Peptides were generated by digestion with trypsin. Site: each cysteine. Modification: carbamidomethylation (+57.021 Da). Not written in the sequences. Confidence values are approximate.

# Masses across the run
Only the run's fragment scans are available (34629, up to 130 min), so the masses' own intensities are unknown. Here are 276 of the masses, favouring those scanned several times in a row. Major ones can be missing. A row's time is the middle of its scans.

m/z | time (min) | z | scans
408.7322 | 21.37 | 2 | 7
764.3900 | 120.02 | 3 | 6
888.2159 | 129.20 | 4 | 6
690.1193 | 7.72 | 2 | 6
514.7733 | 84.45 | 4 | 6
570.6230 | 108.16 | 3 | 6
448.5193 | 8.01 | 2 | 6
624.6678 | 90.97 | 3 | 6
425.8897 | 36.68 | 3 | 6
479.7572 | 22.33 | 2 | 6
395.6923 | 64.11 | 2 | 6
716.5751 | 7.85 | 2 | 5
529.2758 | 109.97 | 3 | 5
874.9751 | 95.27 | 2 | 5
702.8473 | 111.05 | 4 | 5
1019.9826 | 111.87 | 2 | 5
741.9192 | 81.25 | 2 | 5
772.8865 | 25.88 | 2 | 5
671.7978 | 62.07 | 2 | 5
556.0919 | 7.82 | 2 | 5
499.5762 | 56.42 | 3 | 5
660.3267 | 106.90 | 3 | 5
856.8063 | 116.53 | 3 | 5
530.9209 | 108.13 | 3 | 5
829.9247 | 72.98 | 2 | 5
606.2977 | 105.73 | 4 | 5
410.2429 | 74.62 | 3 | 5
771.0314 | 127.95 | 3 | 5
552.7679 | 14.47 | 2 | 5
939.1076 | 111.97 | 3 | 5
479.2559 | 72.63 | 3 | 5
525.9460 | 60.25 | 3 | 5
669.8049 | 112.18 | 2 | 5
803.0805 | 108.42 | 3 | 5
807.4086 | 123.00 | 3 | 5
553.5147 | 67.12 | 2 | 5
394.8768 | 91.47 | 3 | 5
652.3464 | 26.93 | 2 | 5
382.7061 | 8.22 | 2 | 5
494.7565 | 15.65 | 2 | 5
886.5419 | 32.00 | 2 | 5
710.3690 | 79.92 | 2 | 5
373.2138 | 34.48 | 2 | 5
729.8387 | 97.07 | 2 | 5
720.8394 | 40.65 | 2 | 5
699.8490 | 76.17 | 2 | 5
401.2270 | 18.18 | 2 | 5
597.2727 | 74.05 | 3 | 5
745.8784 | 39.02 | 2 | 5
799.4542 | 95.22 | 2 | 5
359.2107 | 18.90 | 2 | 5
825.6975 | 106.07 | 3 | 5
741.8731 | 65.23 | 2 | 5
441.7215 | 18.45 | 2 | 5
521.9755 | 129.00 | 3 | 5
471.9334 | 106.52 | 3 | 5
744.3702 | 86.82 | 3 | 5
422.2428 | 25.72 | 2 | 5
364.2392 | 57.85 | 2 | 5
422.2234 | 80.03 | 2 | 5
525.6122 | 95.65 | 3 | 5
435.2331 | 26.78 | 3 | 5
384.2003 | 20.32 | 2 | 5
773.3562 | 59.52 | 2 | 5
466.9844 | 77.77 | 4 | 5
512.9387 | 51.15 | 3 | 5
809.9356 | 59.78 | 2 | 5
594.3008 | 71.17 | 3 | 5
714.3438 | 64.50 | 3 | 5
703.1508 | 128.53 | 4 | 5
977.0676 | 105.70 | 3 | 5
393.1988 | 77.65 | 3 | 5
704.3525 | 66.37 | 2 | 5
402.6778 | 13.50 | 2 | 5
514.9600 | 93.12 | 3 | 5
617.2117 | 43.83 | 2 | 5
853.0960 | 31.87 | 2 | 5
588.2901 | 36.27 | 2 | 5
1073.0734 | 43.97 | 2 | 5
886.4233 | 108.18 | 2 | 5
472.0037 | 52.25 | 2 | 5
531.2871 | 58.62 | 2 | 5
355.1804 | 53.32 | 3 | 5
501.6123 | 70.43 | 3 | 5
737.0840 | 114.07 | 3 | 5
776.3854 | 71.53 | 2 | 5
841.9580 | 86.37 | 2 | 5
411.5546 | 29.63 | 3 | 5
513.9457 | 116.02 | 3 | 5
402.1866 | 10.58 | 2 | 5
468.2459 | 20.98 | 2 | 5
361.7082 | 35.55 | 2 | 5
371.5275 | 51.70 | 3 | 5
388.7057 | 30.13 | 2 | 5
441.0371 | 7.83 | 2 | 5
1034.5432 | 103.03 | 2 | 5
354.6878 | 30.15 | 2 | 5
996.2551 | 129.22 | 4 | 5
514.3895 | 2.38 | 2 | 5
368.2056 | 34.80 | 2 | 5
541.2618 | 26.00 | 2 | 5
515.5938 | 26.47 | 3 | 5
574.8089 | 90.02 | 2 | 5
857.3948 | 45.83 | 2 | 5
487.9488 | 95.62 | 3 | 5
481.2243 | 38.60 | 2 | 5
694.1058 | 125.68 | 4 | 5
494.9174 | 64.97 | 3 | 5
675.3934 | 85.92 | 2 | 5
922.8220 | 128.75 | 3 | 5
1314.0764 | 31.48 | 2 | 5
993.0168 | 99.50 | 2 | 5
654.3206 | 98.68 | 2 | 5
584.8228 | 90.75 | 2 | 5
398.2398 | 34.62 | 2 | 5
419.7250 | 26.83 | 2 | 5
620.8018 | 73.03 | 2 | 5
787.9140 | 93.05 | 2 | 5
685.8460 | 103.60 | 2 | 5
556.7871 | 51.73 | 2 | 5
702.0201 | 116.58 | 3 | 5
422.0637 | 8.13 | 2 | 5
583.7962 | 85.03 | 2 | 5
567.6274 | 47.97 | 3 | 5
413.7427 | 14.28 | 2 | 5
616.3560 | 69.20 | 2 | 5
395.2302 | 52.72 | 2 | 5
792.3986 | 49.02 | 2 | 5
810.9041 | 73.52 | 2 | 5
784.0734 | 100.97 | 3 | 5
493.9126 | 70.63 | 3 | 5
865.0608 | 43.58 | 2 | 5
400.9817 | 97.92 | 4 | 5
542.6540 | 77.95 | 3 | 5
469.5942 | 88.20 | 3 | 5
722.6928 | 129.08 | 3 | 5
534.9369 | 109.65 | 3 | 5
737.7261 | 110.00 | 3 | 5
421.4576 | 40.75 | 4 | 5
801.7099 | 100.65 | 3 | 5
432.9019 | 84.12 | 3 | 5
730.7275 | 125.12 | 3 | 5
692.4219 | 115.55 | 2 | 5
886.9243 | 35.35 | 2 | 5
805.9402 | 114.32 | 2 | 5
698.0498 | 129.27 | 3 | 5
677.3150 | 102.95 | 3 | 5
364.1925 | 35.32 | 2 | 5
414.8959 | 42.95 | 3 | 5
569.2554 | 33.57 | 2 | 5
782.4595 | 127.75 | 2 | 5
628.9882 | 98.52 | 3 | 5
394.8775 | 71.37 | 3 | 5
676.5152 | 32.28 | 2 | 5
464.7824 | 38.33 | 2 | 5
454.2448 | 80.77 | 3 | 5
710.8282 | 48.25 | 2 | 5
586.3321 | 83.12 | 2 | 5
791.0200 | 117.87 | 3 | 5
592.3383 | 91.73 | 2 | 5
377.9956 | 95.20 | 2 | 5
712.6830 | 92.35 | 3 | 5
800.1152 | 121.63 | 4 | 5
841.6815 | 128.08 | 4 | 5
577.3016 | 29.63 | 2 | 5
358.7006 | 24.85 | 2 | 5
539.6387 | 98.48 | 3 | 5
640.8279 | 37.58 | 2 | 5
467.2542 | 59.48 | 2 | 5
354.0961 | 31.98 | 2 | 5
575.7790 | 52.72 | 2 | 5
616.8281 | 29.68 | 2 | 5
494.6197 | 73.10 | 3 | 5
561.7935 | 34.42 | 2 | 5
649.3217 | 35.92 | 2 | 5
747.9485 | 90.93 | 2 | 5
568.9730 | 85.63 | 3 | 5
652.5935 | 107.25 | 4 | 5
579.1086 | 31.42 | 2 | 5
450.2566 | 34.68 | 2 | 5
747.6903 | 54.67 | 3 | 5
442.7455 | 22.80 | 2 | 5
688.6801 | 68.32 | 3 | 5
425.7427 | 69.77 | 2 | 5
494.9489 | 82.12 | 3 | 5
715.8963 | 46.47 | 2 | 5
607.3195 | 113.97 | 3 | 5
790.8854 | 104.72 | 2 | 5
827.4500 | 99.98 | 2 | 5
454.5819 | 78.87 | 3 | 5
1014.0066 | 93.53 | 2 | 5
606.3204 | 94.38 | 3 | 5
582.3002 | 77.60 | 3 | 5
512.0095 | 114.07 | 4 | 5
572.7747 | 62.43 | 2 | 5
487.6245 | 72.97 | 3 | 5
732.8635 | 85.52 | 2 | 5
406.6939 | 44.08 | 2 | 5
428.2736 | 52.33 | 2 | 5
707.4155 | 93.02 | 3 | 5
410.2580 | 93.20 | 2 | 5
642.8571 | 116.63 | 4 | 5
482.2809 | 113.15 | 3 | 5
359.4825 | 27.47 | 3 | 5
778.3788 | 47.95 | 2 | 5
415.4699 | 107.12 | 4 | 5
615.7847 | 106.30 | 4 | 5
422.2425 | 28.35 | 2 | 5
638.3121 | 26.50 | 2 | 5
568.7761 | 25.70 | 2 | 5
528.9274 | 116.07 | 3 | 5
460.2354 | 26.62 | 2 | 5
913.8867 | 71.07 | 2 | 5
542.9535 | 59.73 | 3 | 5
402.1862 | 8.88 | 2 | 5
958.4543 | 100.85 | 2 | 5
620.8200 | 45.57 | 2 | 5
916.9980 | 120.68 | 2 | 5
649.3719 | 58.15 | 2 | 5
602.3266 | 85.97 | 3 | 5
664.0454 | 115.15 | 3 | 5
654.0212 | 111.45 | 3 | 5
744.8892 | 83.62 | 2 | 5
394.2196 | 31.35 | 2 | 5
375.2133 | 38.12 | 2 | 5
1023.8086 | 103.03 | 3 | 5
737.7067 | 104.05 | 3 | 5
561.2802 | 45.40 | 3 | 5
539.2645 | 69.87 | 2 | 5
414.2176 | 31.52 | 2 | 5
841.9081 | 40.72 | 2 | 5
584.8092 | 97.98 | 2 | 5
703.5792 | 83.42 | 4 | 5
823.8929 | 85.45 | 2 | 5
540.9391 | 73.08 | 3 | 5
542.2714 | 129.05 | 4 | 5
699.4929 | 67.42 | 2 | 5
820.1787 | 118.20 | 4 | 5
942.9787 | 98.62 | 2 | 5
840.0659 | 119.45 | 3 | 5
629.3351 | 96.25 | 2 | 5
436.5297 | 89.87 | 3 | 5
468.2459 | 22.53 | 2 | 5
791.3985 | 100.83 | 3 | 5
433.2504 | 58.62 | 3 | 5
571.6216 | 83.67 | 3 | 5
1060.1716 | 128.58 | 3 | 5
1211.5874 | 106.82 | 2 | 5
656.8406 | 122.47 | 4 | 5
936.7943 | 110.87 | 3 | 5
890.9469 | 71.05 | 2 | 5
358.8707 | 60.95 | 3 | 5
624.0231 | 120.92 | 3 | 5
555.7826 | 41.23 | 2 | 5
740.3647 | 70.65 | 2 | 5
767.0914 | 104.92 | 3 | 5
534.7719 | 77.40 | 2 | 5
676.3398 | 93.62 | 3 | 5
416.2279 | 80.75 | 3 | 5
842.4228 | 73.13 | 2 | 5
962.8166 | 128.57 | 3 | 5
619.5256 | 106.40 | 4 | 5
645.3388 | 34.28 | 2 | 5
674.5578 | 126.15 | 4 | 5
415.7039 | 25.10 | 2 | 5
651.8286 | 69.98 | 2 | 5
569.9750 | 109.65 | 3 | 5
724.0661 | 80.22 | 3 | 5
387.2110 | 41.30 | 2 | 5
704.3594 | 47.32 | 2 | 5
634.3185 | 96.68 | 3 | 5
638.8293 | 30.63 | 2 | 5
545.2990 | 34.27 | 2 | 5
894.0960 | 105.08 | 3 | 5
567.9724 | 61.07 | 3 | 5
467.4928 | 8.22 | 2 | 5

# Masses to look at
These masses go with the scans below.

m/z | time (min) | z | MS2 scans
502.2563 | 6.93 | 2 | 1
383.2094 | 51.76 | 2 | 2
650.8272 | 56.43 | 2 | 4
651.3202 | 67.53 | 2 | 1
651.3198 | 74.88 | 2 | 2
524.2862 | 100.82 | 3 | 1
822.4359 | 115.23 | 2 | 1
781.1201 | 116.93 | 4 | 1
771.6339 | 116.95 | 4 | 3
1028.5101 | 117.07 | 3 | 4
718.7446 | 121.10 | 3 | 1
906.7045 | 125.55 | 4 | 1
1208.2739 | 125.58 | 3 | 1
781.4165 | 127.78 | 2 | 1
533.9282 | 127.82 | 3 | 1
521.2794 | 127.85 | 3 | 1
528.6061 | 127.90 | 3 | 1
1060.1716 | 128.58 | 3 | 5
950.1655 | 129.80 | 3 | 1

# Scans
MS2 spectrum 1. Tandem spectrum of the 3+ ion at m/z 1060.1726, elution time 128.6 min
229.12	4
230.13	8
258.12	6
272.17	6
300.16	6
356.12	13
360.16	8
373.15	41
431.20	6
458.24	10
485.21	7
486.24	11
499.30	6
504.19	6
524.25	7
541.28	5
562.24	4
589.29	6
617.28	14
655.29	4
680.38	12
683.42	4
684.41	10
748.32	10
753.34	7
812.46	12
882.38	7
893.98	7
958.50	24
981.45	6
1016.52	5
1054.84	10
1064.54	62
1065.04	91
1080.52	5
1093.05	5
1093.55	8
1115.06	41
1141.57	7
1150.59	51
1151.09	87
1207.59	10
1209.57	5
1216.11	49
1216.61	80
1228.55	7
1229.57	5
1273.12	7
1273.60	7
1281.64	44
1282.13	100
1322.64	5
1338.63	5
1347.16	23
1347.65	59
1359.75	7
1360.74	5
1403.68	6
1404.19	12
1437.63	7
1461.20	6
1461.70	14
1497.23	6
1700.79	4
Fragment assignments:
- y4, 499.30
- y6, 683.42
- y7, 812.46
- y11, 1359.75
- y11++, 680.38
- y15++, 893.98
- y16++, 958.50
- y18++, 1064.54
- y19++, 1115.06
- y20++, 1150.59
- y21++, 1216.11
- y22++, 1281.64
- y23++, 1347.16
- y24++, 1403.68
- y25++, 1461.20
- b2, 258.12
- b3, 373.15
- b4, 486.24
- b5, 617.28
- b6, 748.32
- y20-H2O++, 1141.57
- y21-NH3++, 1207.59
- y22-NH3++, 1273.12
- y23-NH3++, 1338.63
- b25-NH3++, 1437.63
- a2, 230.13
- a4, 458.24
- a5, 589.29
- internal DL, 229.12
- internal ADL, 300.16
- internal DLM, 360.16
- internal ADLM, 431.20
- y18++ iso1, 1065.04
- y20++ iso1, 1151.09
- y21++ iso1, 1216.61
- y23++ iso1, 1347.65
- y25++ iso1, 1461.70
Top hit: WADLMMMATPDELQADIYRDEIAPNIR
Match probability: 0.99

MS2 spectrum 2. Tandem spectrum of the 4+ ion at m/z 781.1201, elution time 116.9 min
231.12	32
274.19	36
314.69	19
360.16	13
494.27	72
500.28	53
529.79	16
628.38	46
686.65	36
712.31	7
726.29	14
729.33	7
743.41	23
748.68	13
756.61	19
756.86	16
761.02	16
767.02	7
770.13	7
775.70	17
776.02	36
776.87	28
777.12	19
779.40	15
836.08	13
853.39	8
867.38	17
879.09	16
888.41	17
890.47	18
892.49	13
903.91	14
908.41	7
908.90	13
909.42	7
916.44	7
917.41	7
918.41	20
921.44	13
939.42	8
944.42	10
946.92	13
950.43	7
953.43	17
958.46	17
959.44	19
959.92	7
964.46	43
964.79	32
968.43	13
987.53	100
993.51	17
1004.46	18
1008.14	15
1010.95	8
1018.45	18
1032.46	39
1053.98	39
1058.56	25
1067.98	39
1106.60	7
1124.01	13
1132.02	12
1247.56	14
Fragment assignments:
- y2, 274.19
- y4, 500.28
- y5, 628.38
- y5++, 314.69
- y6, 743.41
- y7, 890.47
- y8, 987.53
- y8++, 494.27
- y9, 1058.56
- y9++, 529.79
- y24+++, 921.44
- y25+++, 964.46
- y26+++, 1008.14
- b2, 231.12
- b3, 360.16
- precursor-NH3++++, 776.87
- precursor-NH3++++ iso1, 777.12
Top hit: VMEQEGLNVAYLAYNTTQAPFDKPEVR, carrying a calcium ion in place of two protons (+37.947 Da) at an undetermined site
Match probability: 0.40

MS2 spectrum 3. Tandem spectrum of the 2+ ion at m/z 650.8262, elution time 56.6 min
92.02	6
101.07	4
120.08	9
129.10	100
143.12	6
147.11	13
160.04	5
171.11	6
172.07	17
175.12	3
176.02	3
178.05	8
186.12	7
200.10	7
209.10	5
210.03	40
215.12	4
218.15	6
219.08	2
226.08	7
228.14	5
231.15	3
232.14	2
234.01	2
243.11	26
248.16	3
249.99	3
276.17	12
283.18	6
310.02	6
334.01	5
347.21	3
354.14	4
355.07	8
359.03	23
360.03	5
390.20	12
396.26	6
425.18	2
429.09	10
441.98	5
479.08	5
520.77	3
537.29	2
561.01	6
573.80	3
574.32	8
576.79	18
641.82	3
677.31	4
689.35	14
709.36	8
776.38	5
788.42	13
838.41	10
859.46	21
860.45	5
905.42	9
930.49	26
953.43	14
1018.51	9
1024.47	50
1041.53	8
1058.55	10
Fragment assignments:
- y1, 147.11
- y3, 390.20
- y5, 574.32
- y6, 689.35
- y7, 788.42
- y8, 859.46
- y9, 930.49
- y10, 1058.55
- b2, 172.07
- b3, 243.11
- y1-H2O, 129.10
- y10-NH3, 1041.53
- y10-H2O++, 520.77
- b3-NH3, 226.08
- b4-NH3, 354.14
- b5-NH3, 425.18
- a3, 215.12
- precursor-H2O++, 641.82
- Q immonium, 101.07
Top hit: NGAQAAVDAINEK
Match probability: 0.99

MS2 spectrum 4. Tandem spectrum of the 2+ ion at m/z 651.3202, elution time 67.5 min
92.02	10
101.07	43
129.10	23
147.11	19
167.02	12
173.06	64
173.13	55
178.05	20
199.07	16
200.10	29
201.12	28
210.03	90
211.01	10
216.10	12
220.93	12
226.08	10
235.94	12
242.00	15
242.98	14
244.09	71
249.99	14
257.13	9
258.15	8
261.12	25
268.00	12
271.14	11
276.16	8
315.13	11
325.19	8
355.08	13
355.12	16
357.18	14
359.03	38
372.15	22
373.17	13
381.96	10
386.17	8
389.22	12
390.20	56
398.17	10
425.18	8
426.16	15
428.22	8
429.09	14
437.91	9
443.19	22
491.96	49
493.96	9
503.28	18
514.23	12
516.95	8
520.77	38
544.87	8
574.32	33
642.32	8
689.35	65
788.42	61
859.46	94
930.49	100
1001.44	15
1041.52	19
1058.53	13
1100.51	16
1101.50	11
Relative to scan 3, the neutral mass is about 0.99 Da heavier. Recurring here: that scan's y1, y3, y5, y6, y7, y8 and y9. Moved by the same mass: scan 3's b2 to 173.06, b3 to 244.09.
Fragment assignments:
- y1, 147.11
- y2, 276.16
- y3, 390.20
- y4, 503.28
- y5, 574.32
- y6, 689.35
- y7, 788.42
- y8, 859.46
- y9, 930.49
- b2, 173.06
- b3, 244.09
- b4, 372.15
- b5, 443.19
- b6, 514.23
- y1-H2O, 129.10
- y2-H2O, 258.15
- y3-NH3, 373.17
- y10-NH3, 1041.52
- y10-H2O++, 520.77
- b3-H2O, 226.08
- b4-NH3, 355.12
- b5-H2O, 425.18
- b5-NH3, 426.16
- a3, 216.10
- precursor-H2O++, 642.32
- internal AQ, 200.10
- internal GAQ, 257.13
- internal AQA, 271.14
- internal INE, 357.18
- internal AINE, 428.22
- Q immonium, 101.07
Top hit: N(deam)GAQAAVDAINEK
Match probability: 0.95

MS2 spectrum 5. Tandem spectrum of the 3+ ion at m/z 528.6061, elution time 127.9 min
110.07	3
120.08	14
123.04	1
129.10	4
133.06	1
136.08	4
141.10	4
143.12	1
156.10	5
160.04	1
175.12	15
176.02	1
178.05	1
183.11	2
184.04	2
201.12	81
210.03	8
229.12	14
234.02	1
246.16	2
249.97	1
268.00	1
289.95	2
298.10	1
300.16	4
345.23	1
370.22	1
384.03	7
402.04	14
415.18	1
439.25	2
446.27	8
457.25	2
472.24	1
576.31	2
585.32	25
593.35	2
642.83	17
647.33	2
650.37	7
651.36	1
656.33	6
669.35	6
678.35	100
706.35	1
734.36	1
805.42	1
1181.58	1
Fragment assignments: -
Top hit: none found

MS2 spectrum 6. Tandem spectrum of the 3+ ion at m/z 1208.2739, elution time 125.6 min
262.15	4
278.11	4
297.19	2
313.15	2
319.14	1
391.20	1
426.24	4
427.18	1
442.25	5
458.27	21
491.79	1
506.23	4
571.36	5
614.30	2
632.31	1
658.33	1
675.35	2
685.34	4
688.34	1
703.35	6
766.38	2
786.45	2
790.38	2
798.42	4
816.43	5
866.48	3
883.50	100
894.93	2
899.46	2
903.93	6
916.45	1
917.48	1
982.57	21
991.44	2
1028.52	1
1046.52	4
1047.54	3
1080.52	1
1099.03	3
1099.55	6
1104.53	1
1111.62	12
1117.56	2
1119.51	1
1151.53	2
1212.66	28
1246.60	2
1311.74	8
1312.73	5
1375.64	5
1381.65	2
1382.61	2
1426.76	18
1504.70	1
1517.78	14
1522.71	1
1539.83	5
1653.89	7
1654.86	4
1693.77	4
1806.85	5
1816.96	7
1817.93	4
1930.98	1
Fragment assignments:
- y2, 262.15
- y4, 458.27
- y5, 571.36
- y7, 786.45
- y8, 883.50
- y8++, 442.25
- y9, 982.57
- y9++, 491.79
- y10, 1111.62
- y11, 1212.66
- y12, 1311.74
- y13, 1426.76
- y14, 1539.83
- y15, 1653.89
- y16, 1816.96
- b7, 632.31
- b8, 703.35
- b9, 816.43
- b10, 917.48
- b11, 1046.52
- b12, 1117.56
- b13, 1246.60
- b14, 1375.64
- b15, 1522.71
- b17, 1693.77
- b18, 1806.85
- y8-NH3, 866.48
- b7-H2O, 614.30
- b8-H2O, 685.34
- b9-H2O, 798.42
- b10-H2O, 899.46
- b11-H2O, 1028.52
- b12-H2O, 1099.55
- b15-H2O, 1504.70
- a8, 675.35
- internal YN, 278.11
- internal PTN, 313.15
- internal FGN, 319.14
- internal NIY, 391.20
- internal PTNL, 426.24
- internal YNLD, 506.23
Top hit: LAGMTGTALTEAEEFGNIYNLDVTEVPTNLPVSR
Match probability: 0.99

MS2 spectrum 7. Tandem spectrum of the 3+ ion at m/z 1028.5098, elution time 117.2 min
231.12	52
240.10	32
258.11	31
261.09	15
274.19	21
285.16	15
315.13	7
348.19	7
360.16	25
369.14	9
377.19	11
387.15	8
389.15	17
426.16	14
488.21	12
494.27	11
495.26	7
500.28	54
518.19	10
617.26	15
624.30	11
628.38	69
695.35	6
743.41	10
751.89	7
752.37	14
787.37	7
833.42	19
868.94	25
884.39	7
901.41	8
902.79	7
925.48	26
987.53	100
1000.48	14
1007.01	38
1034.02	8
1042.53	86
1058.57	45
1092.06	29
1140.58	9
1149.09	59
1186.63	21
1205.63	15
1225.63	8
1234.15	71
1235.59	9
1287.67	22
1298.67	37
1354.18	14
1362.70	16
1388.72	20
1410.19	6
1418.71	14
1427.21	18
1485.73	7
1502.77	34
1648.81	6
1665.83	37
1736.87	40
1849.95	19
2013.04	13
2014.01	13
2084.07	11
Fragment assignments:
- y2, 274.19
- y4, 500.28
- y5, 628.38
- y6, 743.41
- y8, 987.53
- y8++, 494.27
- y9, 1058.57
- y10, 1186.63
- y11, 1287.67
- y12, 1388.72
- y13, 1502.77
- y13++, 751.89
- y14, 1665.83
- y14++, 833.42
- y15, 1736.87
- y15++, 868.94
- y16, 1849.95
- y16++, 925.48
- y17++, 1007.01
- y18, 2084.07
- y18++, 1042.53
- y19++, 1092.06
- y20++, 1149.09
- y21++, 1205.63
- y22++, 1234.15
- y23++, 1298.67
- y24++, 1362.70
- y25++, 1427.21
- b2, 231.12
- b3, 360.16
- b5, 617.26
- b7, 787.37
- b8, 901.41
- b9, 1000.48
- b13, 1418.71
- y13-NH3, 1485.73
- y14-NH3, 1648.81
- y18-NH3++, 1034.02
- y20-NH3++, 1140.58
- y22-NH3++, 1225.63
- y24-NH3++, 1354.18
- b8-NH3, 884.39
- internal EQ-H2O, 240.10
- internal EQ, 258.11
- internal ME, 261.09
- internal GLN, 285.16
- internal QEG, 315.13
- internal AYL, 348.19
- internal EQE-H2O, 369.14
- internal EQE, 387.15
- internal MEQ, 389.15
- internal MEQE, 518.19
Top hit: VMEQEGLNVAYLAYNTTQAPFDKPEVR
Match probability: 0.99

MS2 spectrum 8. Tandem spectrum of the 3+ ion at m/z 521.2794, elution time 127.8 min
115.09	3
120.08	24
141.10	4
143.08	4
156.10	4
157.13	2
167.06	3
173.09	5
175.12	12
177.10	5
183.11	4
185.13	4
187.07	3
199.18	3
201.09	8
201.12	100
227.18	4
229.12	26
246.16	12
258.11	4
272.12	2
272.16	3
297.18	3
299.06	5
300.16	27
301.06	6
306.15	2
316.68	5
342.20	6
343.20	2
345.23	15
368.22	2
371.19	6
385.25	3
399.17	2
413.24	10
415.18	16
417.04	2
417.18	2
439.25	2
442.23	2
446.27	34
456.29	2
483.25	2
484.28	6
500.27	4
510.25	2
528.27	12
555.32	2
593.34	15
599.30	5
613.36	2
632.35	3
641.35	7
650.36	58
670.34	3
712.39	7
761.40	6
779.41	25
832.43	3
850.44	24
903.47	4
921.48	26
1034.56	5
Fragment assignments:
- y1, 175.12
- y2, 246.16
- y3, 345.23
- y4, 446.27
- y5, 593.34
- y5++, 297.18
- y6, 650.36
- y7, 779.41
- y8, 850.44
- y9, 921.48
- y10, 1034.56
- b2, 229.12
- b3, 300.16
- b4, 415.18
- b5, 528.27
- b6, 641.35
- b7, 712.39
- y6-H2O, 632.35
- y6-H2O++, 316.68
- y7-H2O, 761.40
- y8-H2O, 832.43
- y9-H2O, 903.47
- b5-H2O, 510.25
- a2, 201.12
- a3, 272.16
- a5, 500.27
- internal AA-CO, 115.09
- internal AA, 143.08
- internal IA-CO, 157.13
- internal AE-CO, 173.09
- internal IA, 185.13
- internal AD, 187.07
- internal LL-CO, 199.18
- internal AE, 201.09
- internal LL, 227.18
- internal AEG, 258.11
- internal AAE, 272.12
- internal GFT, 306.15
- internal DLL, 342.20
- internal IADL, 413.24
- F immonium, 120.08
Top hit: DIADLLAAEGFTVAR
Match probability: 0.99

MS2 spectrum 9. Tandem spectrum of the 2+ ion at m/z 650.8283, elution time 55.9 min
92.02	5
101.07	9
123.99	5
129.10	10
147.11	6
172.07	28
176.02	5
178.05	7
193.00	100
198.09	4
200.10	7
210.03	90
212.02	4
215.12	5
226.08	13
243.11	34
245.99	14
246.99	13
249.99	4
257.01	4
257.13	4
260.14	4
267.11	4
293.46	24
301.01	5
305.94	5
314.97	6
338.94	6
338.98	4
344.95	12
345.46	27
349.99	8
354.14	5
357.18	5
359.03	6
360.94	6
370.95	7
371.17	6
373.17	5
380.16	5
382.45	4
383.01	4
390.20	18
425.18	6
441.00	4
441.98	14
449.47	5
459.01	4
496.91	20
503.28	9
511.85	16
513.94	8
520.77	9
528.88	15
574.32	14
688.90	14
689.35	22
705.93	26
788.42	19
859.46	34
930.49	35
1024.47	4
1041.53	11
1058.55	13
Same precursor as scan 3. Shared peaks include scan 3's y1, y3, y5, y6, y7, y8, y9 and y10.
Fragment assignments:
- y1, 147.11
- y3, 390.20
- y4, 503.28
- y5, 574.32
- y6, 689.35
- y7, 788.42
- y8, 859.46
- y9, 930.49
- y10, 1058.55
- b2, 172.07
- b3, 243.11
- b4, 371.17
- y1-H2O, 129.10
- y3-NH3, 373.17
- y10-NH3, 1041.53
- y10-H2O++, 520.77
- b3-NH3, 226.08
- b4-NH3, 354.14
- b5-NH3, 425.18
- a3, 215.12
- internal GAQ, 257.13
- internal INE, 357.18
- Q immonium, 101.07
Top hit: NGAQAAVDAINEK
Match probability: 0.99

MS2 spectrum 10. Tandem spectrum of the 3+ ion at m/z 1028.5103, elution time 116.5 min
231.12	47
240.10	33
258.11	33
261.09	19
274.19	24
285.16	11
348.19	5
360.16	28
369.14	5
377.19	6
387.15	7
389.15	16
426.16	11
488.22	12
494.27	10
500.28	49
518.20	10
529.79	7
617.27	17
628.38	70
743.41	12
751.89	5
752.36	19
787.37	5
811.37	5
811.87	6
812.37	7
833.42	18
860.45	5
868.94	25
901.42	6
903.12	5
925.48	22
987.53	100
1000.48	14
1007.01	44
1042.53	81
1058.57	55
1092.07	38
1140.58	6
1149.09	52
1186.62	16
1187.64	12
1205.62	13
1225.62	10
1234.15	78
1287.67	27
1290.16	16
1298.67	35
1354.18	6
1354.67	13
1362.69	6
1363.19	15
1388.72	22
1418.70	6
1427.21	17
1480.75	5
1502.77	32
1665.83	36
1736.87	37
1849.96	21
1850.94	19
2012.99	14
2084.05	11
Same precursor as scan 7. Recurring here: scan 7's y18++, y19++, y20++, y21++, y22++, y23++, y24++ and y25++.
Fragment assignments:
- y2, 274.19
- y4, 500.28
- y5, 628.38
- y6, 743.41
- y8, 987.53
- y8++, 494.27
- y9, 1058.57
- y9++, 529.79
- y10, 1186.62
- y11, 1287.67
- y12, 1388.72
- y13, 1502.77
- y13++, 751.89
- y14, 1665.83
- y14++, 833.42
- y15, 1736.87
- y15++, 868.94
- y16, 1849.96
- y16++, 925.48
- y17, 2012.99
- y17++, 1007.01
- y18, 2084.05
- y18++, 1042.53
- y19++, 1092.07
- y20++, 1149.09
- y21++, 1205.62
- y22++, 1234.15
- y23++, 1298.67
- y24++, 1362.69
- y25++, 1427.21
- b2, 231.12
- b3, 360.16
- b4, 488.22
- b5, 617.27
- b7, 787.37
- b8, 901.42
- b9, 1000.48
- b13, 1418.70
- y20-NH3++, 1140.58
- y22-NH3++, 1225.62
- y23-NH3++, 1290.16
- y24-NH3++, 1354.18
- internal EQ-H2O, 240.10
- internal EQ, 258.11
- internal ME, 261.09
- internal GLN, 285.16
- internal AYL, 348.19
- internal EQE-H2O, 369.14
- internal EQE, 387.15
- internal MEQ, 389.15
- internal MEQE, 518.20
- y24-NH3++ iso1, 1354.67
- y24++ iso1, 1363.19
Top hit: VMEQEGLNVAYLAYNTTQAPFDKPEVR
Match probability: 0.99

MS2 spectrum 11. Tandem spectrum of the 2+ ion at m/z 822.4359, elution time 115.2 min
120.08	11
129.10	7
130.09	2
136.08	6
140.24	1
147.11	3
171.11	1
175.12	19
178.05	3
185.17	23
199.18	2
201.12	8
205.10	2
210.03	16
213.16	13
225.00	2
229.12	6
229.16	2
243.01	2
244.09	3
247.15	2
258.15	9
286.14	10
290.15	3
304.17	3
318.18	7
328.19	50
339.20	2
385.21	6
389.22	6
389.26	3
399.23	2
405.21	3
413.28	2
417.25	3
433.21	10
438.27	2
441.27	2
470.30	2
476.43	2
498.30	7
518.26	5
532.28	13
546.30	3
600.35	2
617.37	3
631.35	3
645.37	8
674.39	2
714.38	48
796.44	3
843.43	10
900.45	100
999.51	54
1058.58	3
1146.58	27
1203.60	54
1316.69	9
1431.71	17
Fragment assignments:
- y1, 175.12
- y2, 290.15
- y3, 389.22
- y4, 518.26
- y6, 714.38
- y8, 900.45
- y9, 999.51
- y10, 1146.58
- y11, 1203.60
- y12, 1316.69
- y13, 1431.71
- b2, 213.16
- b3, 328.19
- b4, 441.27
- b5, 498.30
- b6, 645.37
- a2, 185.17
- a4, 413.28
- a5, 470.30
- a6, 617.37
- internal LG, 171.11
- internal LD-CO, 201.12
- internal GF, 205.10
- internal LD, 229.12
- internal FV, 247.15
- internal DLG, 286.14
- internal GFV, 304.17
- internal LGF, 318.18
- internal LDLG, 399.23
- internal LGFV, 417.25
- internal DLGF, 433.21
- F immonium, 120.08
Top hit: VLDLGFVGEPVEVDR
Match probability: 0.50
Other possibilities: VIDLGFVGEPVEVDR (prob. 0.50)
The I/L forms fit the peaks equally well.

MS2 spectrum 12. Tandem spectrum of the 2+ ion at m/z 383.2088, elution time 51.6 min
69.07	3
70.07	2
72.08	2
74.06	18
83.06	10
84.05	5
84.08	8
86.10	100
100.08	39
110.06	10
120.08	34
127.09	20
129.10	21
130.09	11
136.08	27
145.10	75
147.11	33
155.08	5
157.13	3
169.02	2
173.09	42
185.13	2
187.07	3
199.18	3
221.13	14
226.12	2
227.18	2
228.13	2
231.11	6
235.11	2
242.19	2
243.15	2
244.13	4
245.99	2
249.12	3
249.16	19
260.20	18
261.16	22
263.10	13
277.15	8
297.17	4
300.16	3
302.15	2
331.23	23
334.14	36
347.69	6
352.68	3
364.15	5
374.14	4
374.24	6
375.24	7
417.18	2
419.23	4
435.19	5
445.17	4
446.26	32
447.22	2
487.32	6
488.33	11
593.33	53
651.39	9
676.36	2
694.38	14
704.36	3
Fragment assignments:
- y1, 147.11
- y2, 260.20
- y3, 331.23
- y4, 446.26
- y5, 593.33
- y5++, 297.17
- y6, 694.38
- y6++, 347.69
- b2, 173.09
- b4, 435.19
- y1-H2O, 129.10
- y1-NH3, 130.09
- y2-H2O, 242.19
- y6-H2O, 676.36
- b2-H2O, 155.08
- b3-H2O, 302.15
- b4-H2O, 417.18
- a2, 145.10
- internal AL-CO, 157.13
- internal AL, 185.13
- internal DA, 187.07
- internal TF-CO, 221.13
- internal TF-H2O, 231.11
- internal FD-CO, 235.11
- internal TF, 249.12
- internal FD, 263.10
- internal DAL, 300.16
- internal FDA, 334.14
- internal TFD, 364.15
- internal FDAL, 447.22
- T immonium, 74.06
- K-NH3 immonium, 84.08
- L/I immonium, 86.10
- F immonium, 120.08
Top hit: ATFDALK
Match probability: 0.90

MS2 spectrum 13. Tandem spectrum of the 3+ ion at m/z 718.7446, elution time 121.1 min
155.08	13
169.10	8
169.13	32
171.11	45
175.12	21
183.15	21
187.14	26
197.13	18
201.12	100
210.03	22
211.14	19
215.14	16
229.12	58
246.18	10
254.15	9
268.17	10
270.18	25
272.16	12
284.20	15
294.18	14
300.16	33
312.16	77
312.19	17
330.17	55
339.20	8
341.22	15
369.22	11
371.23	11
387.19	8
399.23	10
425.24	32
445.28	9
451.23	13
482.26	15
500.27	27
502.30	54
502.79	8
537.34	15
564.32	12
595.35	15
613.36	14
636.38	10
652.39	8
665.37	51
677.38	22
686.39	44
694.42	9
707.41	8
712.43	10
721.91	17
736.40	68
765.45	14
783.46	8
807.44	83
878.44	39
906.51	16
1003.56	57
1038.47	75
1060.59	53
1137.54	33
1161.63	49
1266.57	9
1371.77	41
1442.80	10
Fragment assignments:
- y2, 246.18
- y4, 445.28
- y5, 502.30
- y6, 665.37
- y7, 736.40
- y8, 807.44
- y9, 906.51
- y10, 1003.56
- y11, 1060.59
- y12, 1161.63
- y14, 1371.77
- y14++, 686.39
- y15, 1442.80
- y15++, 721.91
- b2, 229.12
- b3, 330.17
- b5, 500.27
- b6, 613.36
- b7, 712.43
- b8, 783.46
- y14-H2O++, 677.38
- b3-H2O, 312.16
- b4-H2O, 425.24
- b5-H2O, 482.26
- b6-H2O, 595.35
- b7-H2O, 694.42
- b8-H2O, 765.45
- a2, 201.12
- internal GP, 155.08
- internal AP, 169.10
- internal PV-CO, 169.13
- internal IG, 171.11
- internal PL-CO, 183.15
- internal IT-CO, 187.14
- internal PV, 197.13
- internal PL, 211.14
- internal IT, 215.14
- internal GPV, 254.15
- internal VAP, 268.17
- internal GLV, 270.18
- internal TIG, 272.16
- internal IGL, 284.20
- internal PLT-H2O, 294.18
- internal PLT, 312.19
- internal PVAA, 339.20
- internal GLVA, 341.22
- internal PLTG, 369.22
Top hit: DITIGLVAPLTGPVAAYGAQVK
Match probability: 0.99

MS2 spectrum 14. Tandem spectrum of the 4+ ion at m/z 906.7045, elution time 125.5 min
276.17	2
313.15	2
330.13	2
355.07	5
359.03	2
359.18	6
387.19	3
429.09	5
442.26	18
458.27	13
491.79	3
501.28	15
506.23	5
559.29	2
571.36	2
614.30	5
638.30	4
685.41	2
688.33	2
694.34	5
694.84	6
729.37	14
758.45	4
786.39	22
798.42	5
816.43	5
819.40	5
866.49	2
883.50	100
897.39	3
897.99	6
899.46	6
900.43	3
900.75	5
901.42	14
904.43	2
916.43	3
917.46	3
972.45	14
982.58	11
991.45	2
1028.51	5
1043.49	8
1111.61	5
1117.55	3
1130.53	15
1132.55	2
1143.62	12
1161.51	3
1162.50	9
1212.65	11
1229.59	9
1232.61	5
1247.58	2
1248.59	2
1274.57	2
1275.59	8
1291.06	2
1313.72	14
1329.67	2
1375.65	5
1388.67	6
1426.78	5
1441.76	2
Fragment assignments:
- y4, 458.27
- y5, 571.36
- y6, 685.41
- y8, 883.50
- y8++, 442.26
- y9, 982.58
- y9++, 491.79
- y10, 1111.61
- y11, 1212.65
- y13, 1426.78
- b9, 816.43
- b10, 917.46
- b12, 1117.55
- b14, 1375.65
- y8-NH3, 866.49
- b7-H2O, 614.30
- b9-H2O, 798.42
- b10-H2O, 899.46
- b11-H2O, 1028.51
- internal PTN, 313.15
- internal EAE, 330.13
- internal YNLD, 506.23
Top hit: LAGMTGTALTEAEEFGNIYNLDVTEVPTNLPVSR with an M+1 precursor
Match probability: 0.80
Other possibilities: LAGMTGTALTEAEEFGN(deam)IYNLDVTEVPTNLPVSR (prob. 0.05)
The 1 Da shift has two readings: isotope or deamidation.

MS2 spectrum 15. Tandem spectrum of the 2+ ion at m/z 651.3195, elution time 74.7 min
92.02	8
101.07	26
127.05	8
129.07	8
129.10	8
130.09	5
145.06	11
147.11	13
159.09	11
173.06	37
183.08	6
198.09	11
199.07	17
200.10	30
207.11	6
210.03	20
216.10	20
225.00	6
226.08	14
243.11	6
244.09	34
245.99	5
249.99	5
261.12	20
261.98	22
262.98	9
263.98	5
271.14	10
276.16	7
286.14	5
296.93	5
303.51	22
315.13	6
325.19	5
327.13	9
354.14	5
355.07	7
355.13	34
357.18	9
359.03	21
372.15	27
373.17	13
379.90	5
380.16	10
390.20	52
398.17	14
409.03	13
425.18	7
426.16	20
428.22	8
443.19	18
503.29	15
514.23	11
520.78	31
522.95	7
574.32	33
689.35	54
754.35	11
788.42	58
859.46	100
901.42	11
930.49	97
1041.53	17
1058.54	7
Same precursor as scan 4, but 7 min later. The peaks in common include that scan's y2, y3, y4, y5, y6, y7, y8 and y9.
Fragment assignments:
- y1, 147.11
- y2, 276.16
- y3, 390.20
- y4, 503.29
- y5, 574.32
- y6, 689.35
- y7, 788.42
- y8, 859.46
- y9, 930.49
- b2, 173.06
- b3, 244.09
- b4, 372.15
- b5, 443.19
- b6, 514.23
- y1-H2O, 129.10
- y1-NH3, 130.09
- y3-NH3, 373.17
- y10-NH3, 1041.53
- y10-H2O++, 520.78
- b3-H2O, 226.08
- b4-H2O, 354.14
- b4-NH3, 355.13
- b5-H2O, 425.18
- b5-NH3, 426.16
- a2, 145.06
- a3, 216.10
- internal GA, 129.07
- internal AQ, 200.10
- internal AQA, 271.14
- internal AVD, 286.14
- internal INE, 357.18
- internal AINE, 428.22
- Q immonium, 101.07
Top hit: N(deam)GAQAAVDAINEK
Match probability: 0.98

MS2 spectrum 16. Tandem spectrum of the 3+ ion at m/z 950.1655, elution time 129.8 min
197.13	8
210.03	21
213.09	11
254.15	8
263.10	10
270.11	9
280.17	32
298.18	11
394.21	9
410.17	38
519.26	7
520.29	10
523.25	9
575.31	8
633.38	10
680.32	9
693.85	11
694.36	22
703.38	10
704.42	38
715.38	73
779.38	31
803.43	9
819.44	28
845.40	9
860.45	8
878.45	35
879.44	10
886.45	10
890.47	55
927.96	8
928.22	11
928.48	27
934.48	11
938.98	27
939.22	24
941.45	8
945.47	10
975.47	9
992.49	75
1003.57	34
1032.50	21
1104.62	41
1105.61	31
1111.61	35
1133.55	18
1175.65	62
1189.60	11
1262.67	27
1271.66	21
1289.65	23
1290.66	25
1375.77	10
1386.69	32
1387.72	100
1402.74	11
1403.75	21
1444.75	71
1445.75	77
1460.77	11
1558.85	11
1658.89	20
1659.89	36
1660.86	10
Fragment assignments:
- y4, 520.29
- y5, 633.38
- y6, 704.42
- y7, 819.44
- y8, 890.47
- y9, 1003.57
- y10, 1104.62
- y11, 1175.65
- y13, 1387.72
- y14, 1444.75
- y16, 1658.89
- b6, 680.32
- b7, 779.38
- b8, 878.45
- b9, 992.49
- b12, 1289.65
- b13, 1402.74
- b9-NH3, 975.47
- b12-H2O, 1271.66
- b25-NH3++, 1262.67
- internal PV, 197.13
- internal PD, 213.09
- internal GPD, 270.11
- internal PVT-H2O, 280.17
- internal PVT, 298.18
- b12 iso1, 1290.66
- y14 iso1, 1445.75
- y16 iso1, 1659.89
Top hit: KFESGMVVNPVTIGPDATLADALTLMR with an M+2 precursor
Match probability: 0.99

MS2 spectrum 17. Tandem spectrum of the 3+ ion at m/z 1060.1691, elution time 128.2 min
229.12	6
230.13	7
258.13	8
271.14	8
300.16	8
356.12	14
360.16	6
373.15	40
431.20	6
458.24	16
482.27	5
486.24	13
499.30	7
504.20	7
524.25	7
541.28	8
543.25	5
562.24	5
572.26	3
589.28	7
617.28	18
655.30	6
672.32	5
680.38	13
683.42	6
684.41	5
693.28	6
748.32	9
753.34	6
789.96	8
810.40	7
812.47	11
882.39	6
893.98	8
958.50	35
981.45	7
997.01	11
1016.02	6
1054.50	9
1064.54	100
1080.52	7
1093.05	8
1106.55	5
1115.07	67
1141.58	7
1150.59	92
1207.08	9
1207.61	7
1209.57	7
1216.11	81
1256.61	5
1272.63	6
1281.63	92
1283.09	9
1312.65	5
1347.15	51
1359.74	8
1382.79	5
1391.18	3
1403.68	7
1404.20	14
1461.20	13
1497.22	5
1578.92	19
Same precursor as scan 1 and at about the same time. Shared peaks include that scan's y18++, y19++, y20++, y21++, y22++, y23++, y24++ and y25++.
Fragment assignments:
- y4, 499.30
- y6, 683.42
- y7, 812.47
- y11, 1359.74
- y11++, 680.38
- y15++, 893.98
- y16++, 958.50
- y17++, 1016.02
- y18++, 1064.54
- y19++, 1115.07
- y20++, 1150.59
- y21++, 1216.11
- y22++, 1281.63
- y23++, 1347.15
- y24++, 1403.68
- y25++, 1461.20
- b2, 258.13
- b3, 373.15
- b4, 486.24
- b5, 617.28
- b6, 748.32
- y4-NH3, 482.27
- y19-NH3++, 1106.55
- y20-H2O++, 1141.58
- y21-NH3++, 1207.61
- y22-H2O++, 1272.63
- a2, 230.13
- a4, 458.24
- a5, 589.28
- precursor-NH3+++, 1054.50
- internal DL, 229.12
- internal ADL, 300.16
- internal DLM, 360.16
- internal ADLM, 431.20
Top hit: WADLMMMATPDELQADIYRDEIAPNIR
Match probability: 0.99

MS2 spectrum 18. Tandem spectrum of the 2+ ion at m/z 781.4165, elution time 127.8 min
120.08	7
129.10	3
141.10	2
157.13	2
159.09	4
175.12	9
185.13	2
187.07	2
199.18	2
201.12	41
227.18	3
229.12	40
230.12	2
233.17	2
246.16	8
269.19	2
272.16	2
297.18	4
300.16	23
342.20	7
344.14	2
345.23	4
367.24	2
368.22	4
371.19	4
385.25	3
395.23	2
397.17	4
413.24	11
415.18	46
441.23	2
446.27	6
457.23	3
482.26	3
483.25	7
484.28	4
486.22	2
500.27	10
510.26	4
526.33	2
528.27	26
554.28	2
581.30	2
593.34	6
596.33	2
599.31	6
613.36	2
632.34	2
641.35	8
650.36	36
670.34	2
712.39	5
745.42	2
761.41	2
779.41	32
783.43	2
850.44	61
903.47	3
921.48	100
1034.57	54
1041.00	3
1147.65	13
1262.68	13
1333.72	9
Same neutral mass as scan 8, in a different charge state and at about the same time. Recurring here: scan 8's y3, y4, y5, y6, y7, y8, y9 and y10.
Fragment assignments:
- y1, 175.12
- y2, 246.16
- y3, 345.23
- y4, 446.27
- y5, 593.34
- y6, 650.36
- y7, 779.41
- y8, 850.44
- y9, 921.48
- y10, 1034.57
- y11, 1147.65
- y12, 1262.68
- y13, 1333.72
- b2, 229.12
- b3, 300.16
- b4, 415.18
- b5, 528.27
- b6, 641.35
- b7, 712.39
- b8, 783.43
- y9-H2O, 903.47
- b4-H2O, 397.17
- b5-H2O, 510.26
- a2, 201.12
- a3, 272.16
- a5, 500.27
- a6, 613.36
- internal IA, 185.13
- internal AD, 187.07
- internal LL, 227.18
- internal DLL, 342.20
- internal IADL, 413.24
- F immonium, 120.08
Top hit: DIADLLAAEGFTVAR
Match probability: 0.99

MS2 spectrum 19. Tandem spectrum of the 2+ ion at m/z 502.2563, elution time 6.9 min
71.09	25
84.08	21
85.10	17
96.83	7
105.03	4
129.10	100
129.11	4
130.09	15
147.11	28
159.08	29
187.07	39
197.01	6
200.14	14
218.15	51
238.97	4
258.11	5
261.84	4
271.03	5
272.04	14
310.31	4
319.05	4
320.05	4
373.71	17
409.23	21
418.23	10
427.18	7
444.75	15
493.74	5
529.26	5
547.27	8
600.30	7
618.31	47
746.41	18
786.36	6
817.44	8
Fragment assignments:
- y1, 147.11
- y2, 218.15
- y4, 418.23
- y5, 547.27
- y6, 618.31
- y7, 746.41
- y7++, 373.71
- y8, 817.44
- y8++, 409.23
- y9++, 444.75
- b2, 187.07
- b3, 258.11
- b8, 786.36
- y1-H2O, 129.10
- y1-NH3, 130.09
- y2-H2O, 200.14
- y5-H2O, 529.26
- y6-H2O, 600.30
- a2, 159.08
- precursor-NH3++, 493.74
- K-NH3 immonium, 84.08
Top hit: DAAKAEAEAK
Match probability: 0.99

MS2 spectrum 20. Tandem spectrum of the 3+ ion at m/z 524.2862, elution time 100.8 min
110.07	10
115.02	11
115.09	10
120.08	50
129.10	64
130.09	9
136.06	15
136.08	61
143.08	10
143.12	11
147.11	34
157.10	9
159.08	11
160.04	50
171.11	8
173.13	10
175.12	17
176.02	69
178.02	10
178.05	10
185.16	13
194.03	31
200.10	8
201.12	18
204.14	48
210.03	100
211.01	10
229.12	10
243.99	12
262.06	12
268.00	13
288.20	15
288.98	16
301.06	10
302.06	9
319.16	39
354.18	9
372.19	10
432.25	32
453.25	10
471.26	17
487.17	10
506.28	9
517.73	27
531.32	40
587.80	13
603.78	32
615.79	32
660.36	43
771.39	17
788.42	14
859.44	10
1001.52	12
Fragment assignments:
- y1, 147.11
- y2, 204.14
- y3, 319.16
- y4, 432.25
- y5, 531.32
- y6, 660.36
- y7, 788.42
- y8, 859.44
- y10, 1001.52
- b2, 157.10
- b4, 372.19
- b5, 471.26
- y1-NH3, 130.09
- y7-NH3, 771.39
- b4-H2O, 354.18
- b5-H2O, 453.25
- a2, 129.10
Top hit: VGNTVVAAAQEVIDGK
Match probability: 0.99

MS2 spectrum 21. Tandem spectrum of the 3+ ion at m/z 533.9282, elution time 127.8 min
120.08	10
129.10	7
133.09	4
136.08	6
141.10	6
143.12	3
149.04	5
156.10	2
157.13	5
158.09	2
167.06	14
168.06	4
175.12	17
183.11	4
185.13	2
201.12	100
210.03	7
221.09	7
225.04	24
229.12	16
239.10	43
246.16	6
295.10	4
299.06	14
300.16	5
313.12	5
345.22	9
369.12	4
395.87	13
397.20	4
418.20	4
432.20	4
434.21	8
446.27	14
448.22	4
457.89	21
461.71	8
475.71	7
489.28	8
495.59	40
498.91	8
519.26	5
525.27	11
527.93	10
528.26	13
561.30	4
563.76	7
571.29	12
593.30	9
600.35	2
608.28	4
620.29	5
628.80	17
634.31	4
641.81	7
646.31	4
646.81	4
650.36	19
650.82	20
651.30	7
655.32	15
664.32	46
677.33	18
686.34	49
Relative to scan 18, this peptide measures about 37.94 Da heavier. Shared peaks include scan 18's b2, b3, b5, y1, y2, y3, y4 and y6.
Fragment assignments:
- y1, 175.12
- y2, 246.16
- y3, 345.22
- y4, 446.27
- y6, 650.36
- y11++, 593.30
- y12++, 650.82
- y12+++, 434.21
- y13++, 686.34
- y13+++, 457.89
- y14+++, 495.59
- b2, 229.12
- b3, 300.16
- b5, 528.26
- y1-NH3, 158.09
- y12-H2O++, 641.81
- y13-H2O++, 677.33
- a2, 201.12
- precursor-H2O+++, 527.93
- internal IA-CO, 157.13
- internal IA, 185.13
- F immonium, 120.08
Top hit: DIADLLAAEGFTVAR, carrying a calcium ion in place of two protons (+37.947 Da) at an undetermined site
Match probability: 0.90

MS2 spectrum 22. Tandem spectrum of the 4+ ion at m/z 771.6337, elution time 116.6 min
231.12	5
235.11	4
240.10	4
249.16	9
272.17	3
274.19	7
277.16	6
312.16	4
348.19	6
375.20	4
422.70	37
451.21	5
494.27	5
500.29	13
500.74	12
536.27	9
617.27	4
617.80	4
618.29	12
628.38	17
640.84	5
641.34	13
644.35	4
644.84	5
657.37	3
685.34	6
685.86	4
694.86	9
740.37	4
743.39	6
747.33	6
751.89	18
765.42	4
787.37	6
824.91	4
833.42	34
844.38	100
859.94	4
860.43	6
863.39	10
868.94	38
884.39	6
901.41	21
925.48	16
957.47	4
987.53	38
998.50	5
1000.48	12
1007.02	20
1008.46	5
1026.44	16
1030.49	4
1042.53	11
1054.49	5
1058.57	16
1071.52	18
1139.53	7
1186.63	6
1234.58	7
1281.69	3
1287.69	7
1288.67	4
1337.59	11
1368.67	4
Same neutral mass as scan 7, at another charge. Shared peaks include that scan's y10, y11, y13++, y14++, y15++, y16++, y17++ and y18++.
Fragment assignments:
- y2, 274.19
- y4, 500.29
- y5, 628.38
- y8, 987.53
- y8++, 494.27
- y9, 1058.57
- y10, 1186.63
- y11, 1287.69
- y11++, 644.35
- y12++, 694.86
- y13++, 751.89
- y14++, 833.42
- y15++, 868.94
- y16++, 925.48
- y17++, 1007.02
- y18++, 1042.53
- b2, 231.12
- b5, 617.27
- b7, 787.37
- b8, 901.41
- b9, 1000.48
- b10, 1071.52
- b11, 1234.58
- y12-H2O++, 685.86
- y14-NH3++, 824.91
- y15-H2O++, 859.94
- y15-NH3++, 860.43
- y17-NH3++, 998.50
- b8-NH3, 884.39
- b10-NH3, 1054.49
- internal AY, 235.11
- internal YL-CO, 249.16
- internal YL, 277.16
- internal AYL, 348.19
- y11++ iso1, 644.84
Top hit: VMEQEGLNVAYLAYNTTQAPFDKPEVR
Match probability: 0.99

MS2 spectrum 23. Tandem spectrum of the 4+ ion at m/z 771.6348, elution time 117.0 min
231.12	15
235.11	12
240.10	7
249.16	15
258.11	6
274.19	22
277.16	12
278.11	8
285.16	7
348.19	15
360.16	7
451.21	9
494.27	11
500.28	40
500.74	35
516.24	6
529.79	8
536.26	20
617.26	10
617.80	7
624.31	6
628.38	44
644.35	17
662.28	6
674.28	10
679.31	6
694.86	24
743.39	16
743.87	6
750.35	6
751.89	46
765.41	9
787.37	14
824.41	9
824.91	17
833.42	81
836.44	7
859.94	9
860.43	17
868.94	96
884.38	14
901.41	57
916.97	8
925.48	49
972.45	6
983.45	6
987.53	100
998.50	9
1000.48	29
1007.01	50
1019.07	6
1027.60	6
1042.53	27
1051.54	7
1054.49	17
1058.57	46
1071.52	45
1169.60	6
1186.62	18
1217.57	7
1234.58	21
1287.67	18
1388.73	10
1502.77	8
The same neutral mass as scan 10, in a different charge state and at about the same time. The peaks in common include that scan's y12, y13, y13++, y14++, y15++, y16++, y17++ and y18++.
Fragment assignments:
- y2, 274.19
- y4, 500.28
- y5, 628.38
- y8, 987.53
- y8++, 494.27
- y9, 1058.57
- y9++, 529.79
- y10, 1186.62
- y11, 1287.67
- y11++, 644.35
- y12, 1388.73
- y12++, 694.86
- y13, 1502.77
- y13++, 751.89
- y14++, 833.42
- y15++, 868.94
- y16++, 925.48
- y17++, 1007.01
- y18++, 1042.53
- b2, 231.12
- b3, 360.16
- b5, 617.26
- b6, 674.28
- b7, 787.37
- b8, 901.41
- b9, 1000.48
- b10, 1071.52
- b11, 1234.58
- y10-NH3, 1169.60
- y14-H2O++, 824.41
- y14-NH3++, 824.91
- y15-H2O++, 859.94
- y15-NH3++, 860.43
- y16-NH3++, 916.97
- y17-NH3++, 998.50
- b8-NH3, 884.38
- b9-NH3, 983.45
- b10-NH3, 1054.49
- internal AY, 235.11
- internal EQ-H2O, 240.10
- internal YL-CO, 249.16
- internal EQ, 258.11
- internal YL, 277.16
- internal YN, 278.11
- internal GLN, 285.16
- internal AYL, 348.19
Top hit: VMEQEGLNVAYLAYNTTQAPFDKPEVR
Match probability: 0.99

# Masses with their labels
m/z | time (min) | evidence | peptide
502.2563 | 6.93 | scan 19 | DAAKAEAEAK
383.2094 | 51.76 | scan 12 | ATFDALK
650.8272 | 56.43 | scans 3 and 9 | NGAQAAVDAINEK
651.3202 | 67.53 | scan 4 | N(deam)GAQAAVDAINEK
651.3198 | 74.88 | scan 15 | N(deam)GAQAAVDAINEK
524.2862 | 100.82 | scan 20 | VGNTVVAAAQEVIDGK
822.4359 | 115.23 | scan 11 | VLDLGFVGEPVEVDR (I or L uncertain)
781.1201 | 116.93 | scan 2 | VMEQEGLNVAYLAYNTTQAPFDKPEVR with a calcium ion in place of two protons (+37.947 Da) (unlocalised) (only a guess)
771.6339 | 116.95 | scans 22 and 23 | VMEQEGLNVAYLAYNTTQAPFDKPEVR
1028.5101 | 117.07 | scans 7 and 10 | VMEQEGLNVAYLAYNTTQAPFDKPEVR
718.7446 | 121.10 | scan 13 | DITIGLVAPLTGPVAAYGAQVK
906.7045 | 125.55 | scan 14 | LAGMTGTALTEAEEFGNIYNLDVTEVPTNLPVSR with an M+1 precursor (uncertain)
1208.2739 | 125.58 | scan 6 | LAGMTGTALTEAEEFGNIYNLDVTEVPTNLPVSR
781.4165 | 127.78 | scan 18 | DIADLLAAEGFTVAR
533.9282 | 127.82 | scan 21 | DIADLLAAEGFTVAR with a calcium ion in place of two protons (+37.947 Da); the site is not settled
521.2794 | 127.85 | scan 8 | DIADLLAAEGFTVAR
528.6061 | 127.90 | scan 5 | unassigned
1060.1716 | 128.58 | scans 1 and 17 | WADLMMMATPDELQADIYRDEIAPNIR
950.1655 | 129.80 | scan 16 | KFESGMVVNPVTIGPDATLADALTLMR with an M+2 precursor